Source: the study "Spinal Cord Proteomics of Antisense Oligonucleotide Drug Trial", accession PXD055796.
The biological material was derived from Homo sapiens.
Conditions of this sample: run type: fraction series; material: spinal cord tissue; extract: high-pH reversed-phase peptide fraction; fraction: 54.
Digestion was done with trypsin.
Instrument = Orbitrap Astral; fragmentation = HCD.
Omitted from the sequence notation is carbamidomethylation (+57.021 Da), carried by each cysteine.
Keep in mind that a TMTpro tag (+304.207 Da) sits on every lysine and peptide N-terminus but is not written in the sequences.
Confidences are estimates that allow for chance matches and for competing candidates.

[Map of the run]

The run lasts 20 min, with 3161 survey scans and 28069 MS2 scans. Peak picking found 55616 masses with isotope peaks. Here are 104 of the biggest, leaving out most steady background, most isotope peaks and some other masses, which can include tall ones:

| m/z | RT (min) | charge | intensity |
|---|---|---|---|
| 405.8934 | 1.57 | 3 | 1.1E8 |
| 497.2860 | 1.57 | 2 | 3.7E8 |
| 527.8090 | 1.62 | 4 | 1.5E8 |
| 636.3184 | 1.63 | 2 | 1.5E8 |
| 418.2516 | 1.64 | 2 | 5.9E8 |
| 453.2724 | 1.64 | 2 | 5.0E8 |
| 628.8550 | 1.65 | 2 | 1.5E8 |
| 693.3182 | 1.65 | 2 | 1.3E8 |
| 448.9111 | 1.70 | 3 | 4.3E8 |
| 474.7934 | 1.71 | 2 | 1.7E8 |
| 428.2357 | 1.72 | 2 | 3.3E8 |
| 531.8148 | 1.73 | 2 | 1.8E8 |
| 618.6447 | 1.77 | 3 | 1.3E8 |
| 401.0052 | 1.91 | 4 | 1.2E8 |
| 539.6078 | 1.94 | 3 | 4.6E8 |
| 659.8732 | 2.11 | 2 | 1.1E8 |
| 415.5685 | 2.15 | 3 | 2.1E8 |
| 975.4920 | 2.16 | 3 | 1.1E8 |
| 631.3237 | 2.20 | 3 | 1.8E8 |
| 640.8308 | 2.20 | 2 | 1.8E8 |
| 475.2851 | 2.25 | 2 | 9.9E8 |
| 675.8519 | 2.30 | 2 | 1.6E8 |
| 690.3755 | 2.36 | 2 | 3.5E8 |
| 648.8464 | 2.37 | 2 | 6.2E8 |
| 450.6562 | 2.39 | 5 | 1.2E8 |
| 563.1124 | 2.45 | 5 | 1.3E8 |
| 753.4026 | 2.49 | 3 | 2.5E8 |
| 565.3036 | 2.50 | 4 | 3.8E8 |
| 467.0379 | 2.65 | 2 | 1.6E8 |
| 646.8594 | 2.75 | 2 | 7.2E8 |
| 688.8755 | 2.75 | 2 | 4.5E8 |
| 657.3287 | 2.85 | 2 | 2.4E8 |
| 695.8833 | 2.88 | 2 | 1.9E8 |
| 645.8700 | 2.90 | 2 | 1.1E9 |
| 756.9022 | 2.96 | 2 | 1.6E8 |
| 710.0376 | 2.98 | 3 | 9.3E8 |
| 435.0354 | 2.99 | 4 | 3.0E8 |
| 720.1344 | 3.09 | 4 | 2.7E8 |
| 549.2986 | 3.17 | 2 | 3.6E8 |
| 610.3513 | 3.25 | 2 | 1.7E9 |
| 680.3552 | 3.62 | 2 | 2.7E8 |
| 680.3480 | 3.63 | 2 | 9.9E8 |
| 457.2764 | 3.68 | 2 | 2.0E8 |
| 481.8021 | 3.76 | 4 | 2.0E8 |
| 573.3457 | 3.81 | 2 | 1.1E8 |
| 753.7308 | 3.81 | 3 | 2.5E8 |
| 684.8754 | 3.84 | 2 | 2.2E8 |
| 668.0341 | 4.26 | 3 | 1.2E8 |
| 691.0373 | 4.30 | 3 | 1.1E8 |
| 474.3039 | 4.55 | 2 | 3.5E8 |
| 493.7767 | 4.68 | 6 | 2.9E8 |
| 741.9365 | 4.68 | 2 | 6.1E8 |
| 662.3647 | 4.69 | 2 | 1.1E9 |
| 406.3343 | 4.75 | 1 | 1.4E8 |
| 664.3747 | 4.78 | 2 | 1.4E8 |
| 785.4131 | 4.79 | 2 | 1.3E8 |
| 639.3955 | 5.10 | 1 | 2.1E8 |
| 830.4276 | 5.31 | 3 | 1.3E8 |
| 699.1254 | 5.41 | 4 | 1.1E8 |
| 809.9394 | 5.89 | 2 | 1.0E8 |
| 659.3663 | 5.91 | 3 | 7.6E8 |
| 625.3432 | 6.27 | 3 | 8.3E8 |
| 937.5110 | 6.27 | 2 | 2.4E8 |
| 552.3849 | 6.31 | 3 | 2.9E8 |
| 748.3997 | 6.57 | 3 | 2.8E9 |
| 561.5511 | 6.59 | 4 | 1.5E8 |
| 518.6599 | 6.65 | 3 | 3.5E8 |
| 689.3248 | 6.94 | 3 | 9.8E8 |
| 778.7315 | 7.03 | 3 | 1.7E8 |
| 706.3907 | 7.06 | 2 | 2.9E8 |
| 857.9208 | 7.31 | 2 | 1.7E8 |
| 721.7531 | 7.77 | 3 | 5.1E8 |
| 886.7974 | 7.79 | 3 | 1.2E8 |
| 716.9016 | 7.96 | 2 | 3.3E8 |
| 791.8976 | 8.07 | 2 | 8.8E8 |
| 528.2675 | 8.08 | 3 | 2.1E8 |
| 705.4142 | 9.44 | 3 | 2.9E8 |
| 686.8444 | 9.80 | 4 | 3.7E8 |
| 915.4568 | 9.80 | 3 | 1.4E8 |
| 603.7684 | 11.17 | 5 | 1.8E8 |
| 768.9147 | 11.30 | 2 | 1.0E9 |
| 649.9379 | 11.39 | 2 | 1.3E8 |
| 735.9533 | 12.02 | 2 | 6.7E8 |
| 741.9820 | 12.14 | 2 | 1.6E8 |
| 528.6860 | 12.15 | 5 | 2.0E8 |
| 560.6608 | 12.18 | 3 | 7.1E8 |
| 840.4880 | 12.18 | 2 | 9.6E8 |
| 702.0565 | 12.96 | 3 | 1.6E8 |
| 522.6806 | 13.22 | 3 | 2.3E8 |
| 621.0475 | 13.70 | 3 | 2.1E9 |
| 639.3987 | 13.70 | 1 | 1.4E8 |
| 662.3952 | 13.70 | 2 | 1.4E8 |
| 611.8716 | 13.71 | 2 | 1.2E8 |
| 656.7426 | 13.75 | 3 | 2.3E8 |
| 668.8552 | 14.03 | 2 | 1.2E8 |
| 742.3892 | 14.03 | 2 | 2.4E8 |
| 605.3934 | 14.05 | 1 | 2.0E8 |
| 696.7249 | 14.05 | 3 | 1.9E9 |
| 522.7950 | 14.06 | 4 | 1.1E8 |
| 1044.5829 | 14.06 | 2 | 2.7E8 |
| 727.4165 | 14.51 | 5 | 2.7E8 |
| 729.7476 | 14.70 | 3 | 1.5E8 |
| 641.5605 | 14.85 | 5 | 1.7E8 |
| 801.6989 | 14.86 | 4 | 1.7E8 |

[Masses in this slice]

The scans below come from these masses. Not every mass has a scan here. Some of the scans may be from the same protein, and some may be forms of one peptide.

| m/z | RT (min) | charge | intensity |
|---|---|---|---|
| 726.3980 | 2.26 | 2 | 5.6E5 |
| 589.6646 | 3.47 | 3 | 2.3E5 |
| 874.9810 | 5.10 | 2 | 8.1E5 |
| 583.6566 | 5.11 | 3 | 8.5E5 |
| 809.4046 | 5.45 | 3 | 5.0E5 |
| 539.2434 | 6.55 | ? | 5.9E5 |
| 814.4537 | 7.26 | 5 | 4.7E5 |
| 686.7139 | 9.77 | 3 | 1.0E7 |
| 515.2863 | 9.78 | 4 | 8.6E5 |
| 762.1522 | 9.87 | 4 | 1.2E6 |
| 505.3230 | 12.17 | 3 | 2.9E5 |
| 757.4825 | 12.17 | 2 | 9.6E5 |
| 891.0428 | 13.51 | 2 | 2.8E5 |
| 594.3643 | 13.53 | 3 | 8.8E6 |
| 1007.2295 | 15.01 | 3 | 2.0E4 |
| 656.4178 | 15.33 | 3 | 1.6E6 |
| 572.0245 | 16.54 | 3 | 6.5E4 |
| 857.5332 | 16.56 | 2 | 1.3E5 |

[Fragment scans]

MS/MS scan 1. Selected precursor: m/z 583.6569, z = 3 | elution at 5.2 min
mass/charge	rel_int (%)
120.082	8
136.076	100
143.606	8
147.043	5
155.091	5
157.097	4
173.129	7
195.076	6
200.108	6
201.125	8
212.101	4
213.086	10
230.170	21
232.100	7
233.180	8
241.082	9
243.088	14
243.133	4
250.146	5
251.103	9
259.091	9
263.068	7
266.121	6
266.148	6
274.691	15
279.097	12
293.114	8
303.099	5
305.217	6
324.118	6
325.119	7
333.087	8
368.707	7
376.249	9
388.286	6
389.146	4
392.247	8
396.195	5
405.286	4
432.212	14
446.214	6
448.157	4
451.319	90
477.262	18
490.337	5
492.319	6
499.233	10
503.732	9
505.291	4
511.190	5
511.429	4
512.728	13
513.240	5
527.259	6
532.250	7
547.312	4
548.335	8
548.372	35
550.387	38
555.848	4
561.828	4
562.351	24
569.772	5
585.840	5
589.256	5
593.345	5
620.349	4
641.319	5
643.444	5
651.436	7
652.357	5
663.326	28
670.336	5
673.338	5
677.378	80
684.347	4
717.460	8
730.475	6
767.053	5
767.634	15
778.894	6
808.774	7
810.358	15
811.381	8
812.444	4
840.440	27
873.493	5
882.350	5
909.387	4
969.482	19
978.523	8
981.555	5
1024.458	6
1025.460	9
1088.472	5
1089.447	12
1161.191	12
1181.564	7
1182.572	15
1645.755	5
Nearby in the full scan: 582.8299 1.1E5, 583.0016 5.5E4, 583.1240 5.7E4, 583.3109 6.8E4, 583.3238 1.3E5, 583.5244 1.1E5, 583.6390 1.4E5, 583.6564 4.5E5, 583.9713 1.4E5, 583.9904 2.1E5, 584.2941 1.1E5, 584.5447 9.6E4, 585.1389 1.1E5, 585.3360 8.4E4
Ion assignments:
451.319 y1
550.387 y2
651.436 y3
392.247 b1
562.351 b3
677.378 b4
840.440 b5
969.482 b6
1181.564 b8-18
812.444 a5
136.076 immonium Y
Sequence: SVADYEETVK (very high)
Protein: Alpha-aminoadipic semialdehyde dehydrogenase (ALDH7A1, P49419)

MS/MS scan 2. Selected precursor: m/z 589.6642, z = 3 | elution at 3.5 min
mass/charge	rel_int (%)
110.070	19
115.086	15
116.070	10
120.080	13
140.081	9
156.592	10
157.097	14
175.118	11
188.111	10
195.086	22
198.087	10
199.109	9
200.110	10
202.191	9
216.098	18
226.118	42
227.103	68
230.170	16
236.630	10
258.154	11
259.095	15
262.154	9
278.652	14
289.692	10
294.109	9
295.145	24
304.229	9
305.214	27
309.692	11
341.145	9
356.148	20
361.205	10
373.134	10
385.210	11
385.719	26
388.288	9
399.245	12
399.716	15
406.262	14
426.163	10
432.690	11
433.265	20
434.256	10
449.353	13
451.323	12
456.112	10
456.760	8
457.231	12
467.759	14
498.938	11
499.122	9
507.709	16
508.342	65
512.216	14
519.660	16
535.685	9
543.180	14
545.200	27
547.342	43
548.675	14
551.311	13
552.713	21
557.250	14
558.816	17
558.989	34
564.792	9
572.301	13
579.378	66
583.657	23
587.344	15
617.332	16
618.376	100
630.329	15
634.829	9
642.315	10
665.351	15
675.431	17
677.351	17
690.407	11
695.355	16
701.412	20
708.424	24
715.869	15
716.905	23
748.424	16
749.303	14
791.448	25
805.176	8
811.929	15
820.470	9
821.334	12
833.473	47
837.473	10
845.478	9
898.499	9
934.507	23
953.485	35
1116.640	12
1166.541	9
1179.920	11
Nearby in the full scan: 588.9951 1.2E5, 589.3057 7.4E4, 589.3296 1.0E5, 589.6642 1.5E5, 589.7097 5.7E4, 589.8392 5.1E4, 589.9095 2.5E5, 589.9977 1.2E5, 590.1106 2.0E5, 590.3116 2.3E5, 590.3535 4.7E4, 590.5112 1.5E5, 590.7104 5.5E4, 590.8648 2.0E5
Ion assignments:
451.323 y1
508.342 y2
579.378 y3
708.424 y4
837.473 y5
934.507 y6
467.759 y6(2+)
434.256 b1
547.342 b2
618.376 b3
833.473 b5
690.407 y4-18
701.412 b4-18
406.262 a1
583.657 p-18(3+)
341.145 NPE internal
356.148 PEE internal
305.214 intact tag
Sequence: EIATNPEEAGK (very high)
Protein: Rho GTPase-activating protein 25 (ARHGAP25, P42331)

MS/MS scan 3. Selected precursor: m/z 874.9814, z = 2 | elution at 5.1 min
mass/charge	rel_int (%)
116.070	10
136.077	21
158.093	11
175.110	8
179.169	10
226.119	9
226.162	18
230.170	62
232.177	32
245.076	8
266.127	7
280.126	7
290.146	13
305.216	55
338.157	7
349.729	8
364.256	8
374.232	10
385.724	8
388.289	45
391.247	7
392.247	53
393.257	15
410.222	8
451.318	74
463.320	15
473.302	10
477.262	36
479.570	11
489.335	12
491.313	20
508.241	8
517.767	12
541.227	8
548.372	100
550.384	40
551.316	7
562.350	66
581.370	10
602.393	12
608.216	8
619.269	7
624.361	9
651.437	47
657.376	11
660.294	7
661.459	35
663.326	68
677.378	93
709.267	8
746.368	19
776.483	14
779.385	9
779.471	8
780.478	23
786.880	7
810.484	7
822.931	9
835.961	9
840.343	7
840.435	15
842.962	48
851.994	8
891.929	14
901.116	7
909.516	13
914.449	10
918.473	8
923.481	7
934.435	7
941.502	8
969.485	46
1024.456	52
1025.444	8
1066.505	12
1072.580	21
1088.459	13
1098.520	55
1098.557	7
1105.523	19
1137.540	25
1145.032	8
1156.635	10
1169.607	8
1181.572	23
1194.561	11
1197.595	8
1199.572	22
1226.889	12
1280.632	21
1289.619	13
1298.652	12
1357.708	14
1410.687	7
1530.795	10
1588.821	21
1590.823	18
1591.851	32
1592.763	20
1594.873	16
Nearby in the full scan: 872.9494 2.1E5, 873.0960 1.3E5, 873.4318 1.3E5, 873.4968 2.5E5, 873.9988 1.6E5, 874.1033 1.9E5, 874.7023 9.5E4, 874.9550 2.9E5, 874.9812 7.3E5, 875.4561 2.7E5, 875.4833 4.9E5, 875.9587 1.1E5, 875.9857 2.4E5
Same neutral mass as scan 1, in a different charge state and at about the same time. The peaks in common include scan 1's b1, b3, b4, b5, b6, y1, y2 and y3.
Ion assignments:
451.318 y1
550.384 y2
651.437 y3
780.478 y4
909.516 y5
1072.580 y6
1357.708 y9
392.247 b1
491.313 b2
562.350 b3
677.378 b4
840.435 b5
969.485 b6
1098.520 b7
1199.572 b8
1298.652 b9
1169.607 y7-18
473.302 b2-18
1181.572 b8-18
1280.632 b9-18
364.256 a1
463.320 a2
136.077 immonium Y
305.216 intact tag
Sequence: SVADYEETVK (very high)
Protein: Alpha-aminoadipic semialdehyde dehydrogenase (ALDH7A1, P49419)

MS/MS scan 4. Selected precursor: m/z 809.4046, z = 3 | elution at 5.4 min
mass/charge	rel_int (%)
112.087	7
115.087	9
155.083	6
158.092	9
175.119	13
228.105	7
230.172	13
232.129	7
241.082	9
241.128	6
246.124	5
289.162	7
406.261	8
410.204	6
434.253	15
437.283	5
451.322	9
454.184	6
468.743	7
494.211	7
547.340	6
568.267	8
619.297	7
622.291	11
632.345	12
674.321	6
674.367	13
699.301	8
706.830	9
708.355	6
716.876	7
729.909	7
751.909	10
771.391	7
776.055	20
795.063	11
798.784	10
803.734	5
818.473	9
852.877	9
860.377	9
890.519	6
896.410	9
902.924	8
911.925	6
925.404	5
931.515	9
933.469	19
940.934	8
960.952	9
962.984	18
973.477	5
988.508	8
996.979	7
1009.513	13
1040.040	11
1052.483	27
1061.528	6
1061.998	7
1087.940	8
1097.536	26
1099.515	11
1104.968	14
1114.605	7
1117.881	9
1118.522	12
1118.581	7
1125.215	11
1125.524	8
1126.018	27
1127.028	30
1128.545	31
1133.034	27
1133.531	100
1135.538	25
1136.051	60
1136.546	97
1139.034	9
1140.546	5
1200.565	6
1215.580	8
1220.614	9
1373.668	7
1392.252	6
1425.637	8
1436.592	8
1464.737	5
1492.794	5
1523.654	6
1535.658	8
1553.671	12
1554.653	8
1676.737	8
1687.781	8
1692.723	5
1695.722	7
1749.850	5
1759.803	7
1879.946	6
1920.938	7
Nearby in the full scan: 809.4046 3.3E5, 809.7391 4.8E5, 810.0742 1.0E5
Ion assignments:
175.119 y1
289.162 y3
619.297 y6
896.410 y8
1052.483 y10
1553.671 y14
911.925 y16(2+)
996.979 y18(2+)
434.253 b1
547.340 b2
437.283 b5(2+)
158.092 y1-17
1535.658 y14-18
1692.723 y15-17
902.924 y16-18(2+)
1114.605 b7-17
406.261 a1
803.734 p-17(3+)
112.087 immonium R-17
Sequence: ELGLREENEGVYNGSWGGR (high)
Protein: Alpha-aminoadipic semialdehyde dehydrogenase (ALDH7A1, P49419)

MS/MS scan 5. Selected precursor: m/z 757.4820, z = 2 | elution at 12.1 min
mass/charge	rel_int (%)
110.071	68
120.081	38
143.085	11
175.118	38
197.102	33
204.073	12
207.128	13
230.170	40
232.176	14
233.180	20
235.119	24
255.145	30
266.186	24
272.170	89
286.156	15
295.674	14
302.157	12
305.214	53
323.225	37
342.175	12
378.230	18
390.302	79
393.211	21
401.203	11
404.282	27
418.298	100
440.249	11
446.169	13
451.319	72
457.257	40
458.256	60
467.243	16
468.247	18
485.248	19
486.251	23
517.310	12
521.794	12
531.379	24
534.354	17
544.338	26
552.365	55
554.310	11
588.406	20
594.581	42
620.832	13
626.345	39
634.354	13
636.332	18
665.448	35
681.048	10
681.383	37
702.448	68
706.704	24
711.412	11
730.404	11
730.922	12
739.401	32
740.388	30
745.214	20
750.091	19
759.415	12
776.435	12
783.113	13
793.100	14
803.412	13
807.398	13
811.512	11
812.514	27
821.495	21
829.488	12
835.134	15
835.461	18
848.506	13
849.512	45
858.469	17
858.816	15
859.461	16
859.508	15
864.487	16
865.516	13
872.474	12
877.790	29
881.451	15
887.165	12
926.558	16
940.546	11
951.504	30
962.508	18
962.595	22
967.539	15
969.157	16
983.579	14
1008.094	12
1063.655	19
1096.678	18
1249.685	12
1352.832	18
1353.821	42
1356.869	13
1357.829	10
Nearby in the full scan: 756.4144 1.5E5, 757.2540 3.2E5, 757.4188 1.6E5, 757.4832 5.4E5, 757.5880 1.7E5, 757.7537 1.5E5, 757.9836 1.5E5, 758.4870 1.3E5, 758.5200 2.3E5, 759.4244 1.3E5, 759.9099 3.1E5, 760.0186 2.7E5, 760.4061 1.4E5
Ion assignments:
451.319 y1
552.365 y2
665.448 y3
812.514 y4
926.558 y5
983.579 y6
418.298 b1
531.379 b2
588.406 b3
702.448 b4
849.512 b5
962.595 b6
534.354 y2-18
390.302 a1
120.081 immonium F
305.214 intact tag
Sequence: ILGNFLTK (very high)
Protein: Piezo-type mechanosensitive ion channel component 1 (PIEZO1, Q92508)

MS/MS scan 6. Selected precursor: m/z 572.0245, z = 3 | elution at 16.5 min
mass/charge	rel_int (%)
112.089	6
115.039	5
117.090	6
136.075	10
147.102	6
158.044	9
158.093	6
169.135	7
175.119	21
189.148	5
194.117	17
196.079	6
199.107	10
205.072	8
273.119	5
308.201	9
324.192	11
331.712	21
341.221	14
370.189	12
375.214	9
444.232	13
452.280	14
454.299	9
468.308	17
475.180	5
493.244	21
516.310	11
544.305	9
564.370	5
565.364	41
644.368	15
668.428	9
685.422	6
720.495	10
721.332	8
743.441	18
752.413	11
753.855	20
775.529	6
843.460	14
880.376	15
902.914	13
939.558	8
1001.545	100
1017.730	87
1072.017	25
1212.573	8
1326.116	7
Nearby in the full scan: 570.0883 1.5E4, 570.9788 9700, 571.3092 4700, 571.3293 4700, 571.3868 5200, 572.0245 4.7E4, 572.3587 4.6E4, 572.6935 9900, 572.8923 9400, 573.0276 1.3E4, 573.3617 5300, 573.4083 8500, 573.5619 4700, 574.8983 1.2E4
Ion assignments:
175.119 y1
516.310 y4
644.368 y5
743.441 y6
939.558 y8
452.280 b1
565.364 b2
158.093 y1-17
273.119 y2-17
Sequence: FLPLPVVQLLDR (very high)
Protein: All-trans-retinol 13,14-reductase (RETSAT, Q6NUM9)

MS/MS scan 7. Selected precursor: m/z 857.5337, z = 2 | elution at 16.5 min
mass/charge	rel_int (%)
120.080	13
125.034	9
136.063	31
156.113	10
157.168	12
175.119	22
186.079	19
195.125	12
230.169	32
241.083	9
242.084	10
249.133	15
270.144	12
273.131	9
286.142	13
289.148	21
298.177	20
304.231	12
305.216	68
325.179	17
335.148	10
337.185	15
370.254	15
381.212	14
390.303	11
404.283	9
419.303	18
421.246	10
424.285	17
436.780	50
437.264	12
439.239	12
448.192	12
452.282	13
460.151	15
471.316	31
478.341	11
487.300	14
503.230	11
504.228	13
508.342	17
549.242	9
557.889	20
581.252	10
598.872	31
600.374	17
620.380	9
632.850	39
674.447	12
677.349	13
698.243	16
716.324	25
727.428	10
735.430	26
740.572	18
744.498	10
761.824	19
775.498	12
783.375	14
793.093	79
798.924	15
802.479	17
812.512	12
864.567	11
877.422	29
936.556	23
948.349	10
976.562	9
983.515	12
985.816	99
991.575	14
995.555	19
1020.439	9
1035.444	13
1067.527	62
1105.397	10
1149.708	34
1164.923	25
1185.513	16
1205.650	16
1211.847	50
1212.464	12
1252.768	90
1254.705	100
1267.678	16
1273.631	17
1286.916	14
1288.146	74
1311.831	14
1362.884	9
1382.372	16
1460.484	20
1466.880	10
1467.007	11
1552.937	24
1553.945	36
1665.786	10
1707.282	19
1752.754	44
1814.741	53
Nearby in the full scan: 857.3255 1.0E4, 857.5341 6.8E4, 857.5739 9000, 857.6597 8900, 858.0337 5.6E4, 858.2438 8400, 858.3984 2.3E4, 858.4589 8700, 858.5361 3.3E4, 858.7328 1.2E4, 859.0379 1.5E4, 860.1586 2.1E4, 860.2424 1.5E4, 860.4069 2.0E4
Ion assignments:
175.119 y1
1149.708 y10
452.282 b1
775.498 b4
1311.831 b9
424.285 a1
120.080 immonium F
305.216 intact tag
Sequence: FLPLPVVQLLDR (high)
Protein: All-trans-retinol 13,14-reductase (RETSAT, Q6NUM9)

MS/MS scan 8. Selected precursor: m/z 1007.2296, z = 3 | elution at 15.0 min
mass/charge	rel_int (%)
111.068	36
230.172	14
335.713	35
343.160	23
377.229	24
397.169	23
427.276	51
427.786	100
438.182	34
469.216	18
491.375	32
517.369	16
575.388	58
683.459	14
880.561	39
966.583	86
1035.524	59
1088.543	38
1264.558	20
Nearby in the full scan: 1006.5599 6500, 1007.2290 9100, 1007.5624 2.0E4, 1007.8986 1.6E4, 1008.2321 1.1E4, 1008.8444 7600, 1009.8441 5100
Ion assignments: none
Sequence: no confident match

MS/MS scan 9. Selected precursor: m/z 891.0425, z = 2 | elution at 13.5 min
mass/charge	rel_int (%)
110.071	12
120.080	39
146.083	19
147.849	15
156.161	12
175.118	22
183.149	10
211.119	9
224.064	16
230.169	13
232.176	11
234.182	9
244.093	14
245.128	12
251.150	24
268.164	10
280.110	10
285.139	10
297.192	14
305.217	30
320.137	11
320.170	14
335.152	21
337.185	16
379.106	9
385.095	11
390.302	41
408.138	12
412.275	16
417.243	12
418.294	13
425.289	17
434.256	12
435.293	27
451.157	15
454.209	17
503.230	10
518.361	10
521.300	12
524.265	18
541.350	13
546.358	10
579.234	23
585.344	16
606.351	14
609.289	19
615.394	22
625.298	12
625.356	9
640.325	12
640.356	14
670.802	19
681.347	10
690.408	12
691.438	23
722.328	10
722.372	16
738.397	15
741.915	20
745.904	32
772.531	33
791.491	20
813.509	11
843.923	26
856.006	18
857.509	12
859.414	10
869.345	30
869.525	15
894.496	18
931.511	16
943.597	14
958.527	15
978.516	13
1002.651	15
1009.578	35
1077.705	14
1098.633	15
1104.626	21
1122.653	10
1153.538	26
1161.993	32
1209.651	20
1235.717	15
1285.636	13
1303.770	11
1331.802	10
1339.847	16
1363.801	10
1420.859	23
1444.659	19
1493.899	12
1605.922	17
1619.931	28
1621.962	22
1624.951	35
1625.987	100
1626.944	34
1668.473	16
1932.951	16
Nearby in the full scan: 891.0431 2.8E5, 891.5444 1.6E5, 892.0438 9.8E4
Ion assignments:
175.118 y1
1009.578 y8
1122.653 y9
1235.717 y10
1363.801 y11
418.294 b1
546.358 b2
772.531 b4
1493.899 b10
681.347 y5-17
894.496 y7-18
1104.626 y9-18
390.302 a1
518.361 a2
110.071 immonium H
305.217 intact tag
Sequence: LQIIPTLCHLLR (very high)
Protein: Gasdermin-E (GSDME, O60443)

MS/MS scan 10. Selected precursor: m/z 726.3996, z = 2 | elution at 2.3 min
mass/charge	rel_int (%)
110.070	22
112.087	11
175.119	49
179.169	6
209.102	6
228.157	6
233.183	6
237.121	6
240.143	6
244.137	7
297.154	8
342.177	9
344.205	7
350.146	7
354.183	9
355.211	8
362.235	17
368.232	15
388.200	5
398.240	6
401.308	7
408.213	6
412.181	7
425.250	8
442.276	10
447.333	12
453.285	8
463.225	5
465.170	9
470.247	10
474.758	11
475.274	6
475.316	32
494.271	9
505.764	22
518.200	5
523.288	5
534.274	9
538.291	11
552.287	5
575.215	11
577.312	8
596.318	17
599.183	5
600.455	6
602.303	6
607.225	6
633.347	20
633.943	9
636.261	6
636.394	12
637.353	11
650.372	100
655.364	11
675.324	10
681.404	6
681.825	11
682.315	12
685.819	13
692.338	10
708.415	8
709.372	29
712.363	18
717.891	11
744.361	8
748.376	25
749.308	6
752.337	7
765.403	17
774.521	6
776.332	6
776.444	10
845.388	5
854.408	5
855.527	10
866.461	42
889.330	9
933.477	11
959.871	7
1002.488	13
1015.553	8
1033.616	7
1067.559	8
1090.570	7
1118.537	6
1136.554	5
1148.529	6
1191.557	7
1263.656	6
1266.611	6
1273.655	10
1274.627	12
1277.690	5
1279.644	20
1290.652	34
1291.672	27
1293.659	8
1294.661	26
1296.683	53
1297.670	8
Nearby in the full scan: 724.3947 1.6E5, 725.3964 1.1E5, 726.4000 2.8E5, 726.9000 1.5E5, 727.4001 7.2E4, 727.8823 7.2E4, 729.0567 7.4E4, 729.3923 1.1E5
Ion assignments:
175.119 y1
442.276 y4
650.372 y6
765.403 y7
1090.570 y10
362.235 b1
475.316 b2
470.247 b6(2+)
505.764 b7(2+)
1067.559 b8
534.274 b8(2+)
1277.690 b10
368.232 y3-17
425.250 y4-17
633.347 y6-17
748.376 y7-17
447.333 a2
717.891 p-17(2+)
465.170 PDDH internal
110.070 immonium H
112.087 immonium R-17
Sequence: GLPDDHAGPIR (very high)
Protein: Alanyl-tRNA editing protein Aarsd1 (AARSD1, Q9BTE6)

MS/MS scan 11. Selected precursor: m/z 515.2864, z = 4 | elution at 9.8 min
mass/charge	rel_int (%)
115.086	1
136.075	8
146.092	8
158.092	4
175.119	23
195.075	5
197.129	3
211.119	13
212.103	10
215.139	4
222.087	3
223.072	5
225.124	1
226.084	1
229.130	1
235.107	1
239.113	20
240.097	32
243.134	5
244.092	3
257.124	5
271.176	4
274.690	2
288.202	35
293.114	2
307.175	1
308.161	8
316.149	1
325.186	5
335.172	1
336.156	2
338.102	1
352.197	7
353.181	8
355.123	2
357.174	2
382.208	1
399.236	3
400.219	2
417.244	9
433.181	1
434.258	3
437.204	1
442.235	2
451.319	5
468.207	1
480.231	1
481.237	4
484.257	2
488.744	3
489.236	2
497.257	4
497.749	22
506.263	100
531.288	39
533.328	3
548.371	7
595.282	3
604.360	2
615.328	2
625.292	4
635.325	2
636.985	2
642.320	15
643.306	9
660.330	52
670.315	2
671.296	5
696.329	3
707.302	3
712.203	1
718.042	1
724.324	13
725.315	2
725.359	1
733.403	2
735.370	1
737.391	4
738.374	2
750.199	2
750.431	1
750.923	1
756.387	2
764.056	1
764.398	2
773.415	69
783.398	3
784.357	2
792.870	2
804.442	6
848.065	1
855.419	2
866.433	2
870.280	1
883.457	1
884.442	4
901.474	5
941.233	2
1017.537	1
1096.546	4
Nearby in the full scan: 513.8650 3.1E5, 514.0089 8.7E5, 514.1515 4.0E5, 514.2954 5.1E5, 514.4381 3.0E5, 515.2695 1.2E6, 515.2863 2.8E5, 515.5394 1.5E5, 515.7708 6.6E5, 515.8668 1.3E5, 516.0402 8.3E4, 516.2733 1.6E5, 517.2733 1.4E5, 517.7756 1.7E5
Ion assignments:
451.319 y1
548.371 y2
274.690 y2(2+)
750.431 y4
382.208 y11(4+)
434.258 b1
533.328 b2
604.360 b3
733.403 b4
804.442 b5
1096.546 b7
136.075 immonium Y
Sequence: EVAEAYEVLSDPK (high)
Protein: DnaJ homolog subfamily B member 4 (DNAJB4, Q9UDY4)

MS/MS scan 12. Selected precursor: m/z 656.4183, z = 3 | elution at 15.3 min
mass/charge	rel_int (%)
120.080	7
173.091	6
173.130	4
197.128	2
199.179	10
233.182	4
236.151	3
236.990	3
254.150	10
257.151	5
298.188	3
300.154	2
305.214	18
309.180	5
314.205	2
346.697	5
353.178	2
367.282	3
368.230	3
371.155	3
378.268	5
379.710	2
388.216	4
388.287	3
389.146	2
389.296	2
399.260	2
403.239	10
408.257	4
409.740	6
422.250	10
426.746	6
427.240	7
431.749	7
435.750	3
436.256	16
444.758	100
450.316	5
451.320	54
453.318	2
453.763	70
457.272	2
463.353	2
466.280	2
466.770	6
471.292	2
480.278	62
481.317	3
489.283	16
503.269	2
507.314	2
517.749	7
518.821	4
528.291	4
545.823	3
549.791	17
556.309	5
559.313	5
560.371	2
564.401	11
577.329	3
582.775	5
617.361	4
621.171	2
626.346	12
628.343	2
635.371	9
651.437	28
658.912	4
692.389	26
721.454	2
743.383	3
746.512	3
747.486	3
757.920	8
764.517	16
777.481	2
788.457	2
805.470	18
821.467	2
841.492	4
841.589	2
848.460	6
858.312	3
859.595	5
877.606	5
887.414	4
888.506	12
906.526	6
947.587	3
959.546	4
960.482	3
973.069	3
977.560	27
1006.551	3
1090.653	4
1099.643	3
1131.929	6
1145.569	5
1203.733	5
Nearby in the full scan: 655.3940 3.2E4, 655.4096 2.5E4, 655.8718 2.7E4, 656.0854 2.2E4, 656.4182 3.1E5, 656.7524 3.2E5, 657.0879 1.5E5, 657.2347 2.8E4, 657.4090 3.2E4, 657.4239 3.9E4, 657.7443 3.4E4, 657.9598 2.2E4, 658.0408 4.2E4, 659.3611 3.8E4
Ion assignments:
451.320 y1
564.401 y2
651.437 y3
764.517 y4
877.606 y5
507.314 b2
635.371 b3
692.389 b4
805.470 b5
906.526 b6
977.560 b7
1090.653 b8
1203.733 b9
746.512 y4-18
747.486 y4-17
859.595 y5-18
617.361 b3-18
788.457 b5-17
888.506 b6-18
959.546 b7-18
378.268 a1
777.481 a5
399.260 LTAL internal
305.214 intact tag
Sequence: TTQGLTALLLSLK (very high)
Protein: Vacuolar protein sorting-associated protein 45 (VPS45, Q9NRW7)

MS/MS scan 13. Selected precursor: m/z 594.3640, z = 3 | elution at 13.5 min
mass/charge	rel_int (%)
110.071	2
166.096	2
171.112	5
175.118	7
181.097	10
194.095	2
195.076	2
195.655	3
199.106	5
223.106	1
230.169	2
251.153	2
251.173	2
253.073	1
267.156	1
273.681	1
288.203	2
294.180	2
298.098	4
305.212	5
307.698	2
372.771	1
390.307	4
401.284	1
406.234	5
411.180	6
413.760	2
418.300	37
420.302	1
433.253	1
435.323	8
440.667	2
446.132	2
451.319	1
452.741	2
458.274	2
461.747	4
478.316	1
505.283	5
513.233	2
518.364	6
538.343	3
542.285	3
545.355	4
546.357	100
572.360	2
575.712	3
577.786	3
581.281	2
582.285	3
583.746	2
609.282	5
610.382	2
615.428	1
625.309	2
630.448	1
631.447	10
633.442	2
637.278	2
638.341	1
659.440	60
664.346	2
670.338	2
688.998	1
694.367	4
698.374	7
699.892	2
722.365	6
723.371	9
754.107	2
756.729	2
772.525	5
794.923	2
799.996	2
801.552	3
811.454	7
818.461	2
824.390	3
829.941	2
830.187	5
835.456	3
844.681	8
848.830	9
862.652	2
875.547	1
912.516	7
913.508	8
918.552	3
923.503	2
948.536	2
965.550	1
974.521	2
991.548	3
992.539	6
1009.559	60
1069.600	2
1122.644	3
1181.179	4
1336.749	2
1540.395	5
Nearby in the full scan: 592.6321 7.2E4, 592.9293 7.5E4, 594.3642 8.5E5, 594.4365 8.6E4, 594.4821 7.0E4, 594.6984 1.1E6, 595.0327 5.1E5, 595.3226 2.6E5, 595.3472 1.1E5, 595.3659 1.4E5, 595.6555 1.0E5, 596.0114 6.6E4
Same neutral mass as scan 9, at another charge and at about the same time. Recurring here: that scan's b1, b2, b4, y1, y8 and y9.
Ion assignments:
175.118 y1
288.203 y2
401.284 y3
538.343 y4
698.374 y5
811.454 y6
406.234 y6(2+)
912.516 y7
1009.559 y8
505.283 y8(2+)
1122.644 y9
418.300 b1
546.357 b2
659.440 b3
772.525 b4
991.548 y8-18
992.539 y8-17
390.307 a1
518.364 a2
631.447 a3
171.112 PT-28 internal
181.097 PT-18 internal
199.106 PT internal
298.098 CH internal
411.180 LCH internal
609.282 PTLCH internal
722.365 PTLCHL internal
110.071 immonium H
305.212 intact tag
Sequence: LQIIPTLCHLLR (very high)
Protein: Gasdermin-E (GSDME, O60443)

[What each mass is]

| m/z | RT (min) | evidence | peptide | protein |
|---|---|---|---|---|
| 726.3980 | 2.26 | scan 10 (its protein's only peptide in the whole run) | GLPDDHAGPIR | AARSD1 (rests on one peptide) |
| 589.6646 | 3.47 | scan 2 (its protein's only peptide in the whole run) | EIATNPEEAGK | ARHGAP25 (rests on one peptide) |
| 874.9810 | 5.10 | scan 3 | SVADYEETVK | ALDH7A1 |
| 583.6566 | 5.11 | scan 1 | SVADYEETVK | ALDH7A1 |
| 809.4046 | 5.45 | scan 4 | ELGLREENEGVYNGSWGGR | ALDH7A1 |
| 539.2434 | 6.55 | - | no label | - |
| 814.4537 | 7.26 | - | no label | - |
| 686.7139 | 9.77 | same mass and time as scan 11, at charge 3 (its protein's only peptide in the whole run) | EVAEAYEVLSDPK | DNAJB4 (rests on one peptide) |
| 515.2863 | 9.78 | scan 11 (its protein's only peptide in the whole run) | EVAEAYEVLSDPK | DNAJB4 (rests on one peptide) |
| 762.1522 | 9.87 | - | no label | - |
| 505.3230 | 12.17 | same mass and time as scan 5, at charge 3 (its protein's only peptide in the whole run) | ILGNFLTK | PIEZO1 (rests on one peptide) |
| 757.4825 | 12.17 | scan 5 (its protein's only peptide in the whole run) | ILGNFLTK | PIEZO1 (rests on one peptide) |
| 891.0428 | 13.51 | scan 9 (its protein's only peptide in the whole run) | LQIIPTLCHLLR | GSDME (rests on one peptide) |
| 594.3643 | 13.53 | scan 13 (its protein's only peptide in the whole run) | LQIIPTLCHLLR | GSDME (rests on one peptide) |
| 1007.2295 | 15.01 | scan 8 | no label | - |
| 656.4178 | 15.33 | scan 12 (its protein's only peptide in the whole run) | TTQGLTALLLSLK | VPS45 (rests on one peptide) |
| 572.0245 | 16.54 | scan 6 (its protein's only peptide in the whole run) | FLPLPVVQLLDR | RETSAT (rests on one peptide) |
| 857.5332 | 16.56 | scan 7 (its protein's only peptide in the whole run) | FLPLPVVQLLDR | RETSAT (rests on one peptide) |

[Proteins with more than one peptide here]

- Scans 1, 3 and 4: 2 peptides of Alpha-aminoadipic semialdehyde dehydrogenase (ALDH7A1, P49419). These scans cover residues 44-62 and 84-93 of its 539 residues.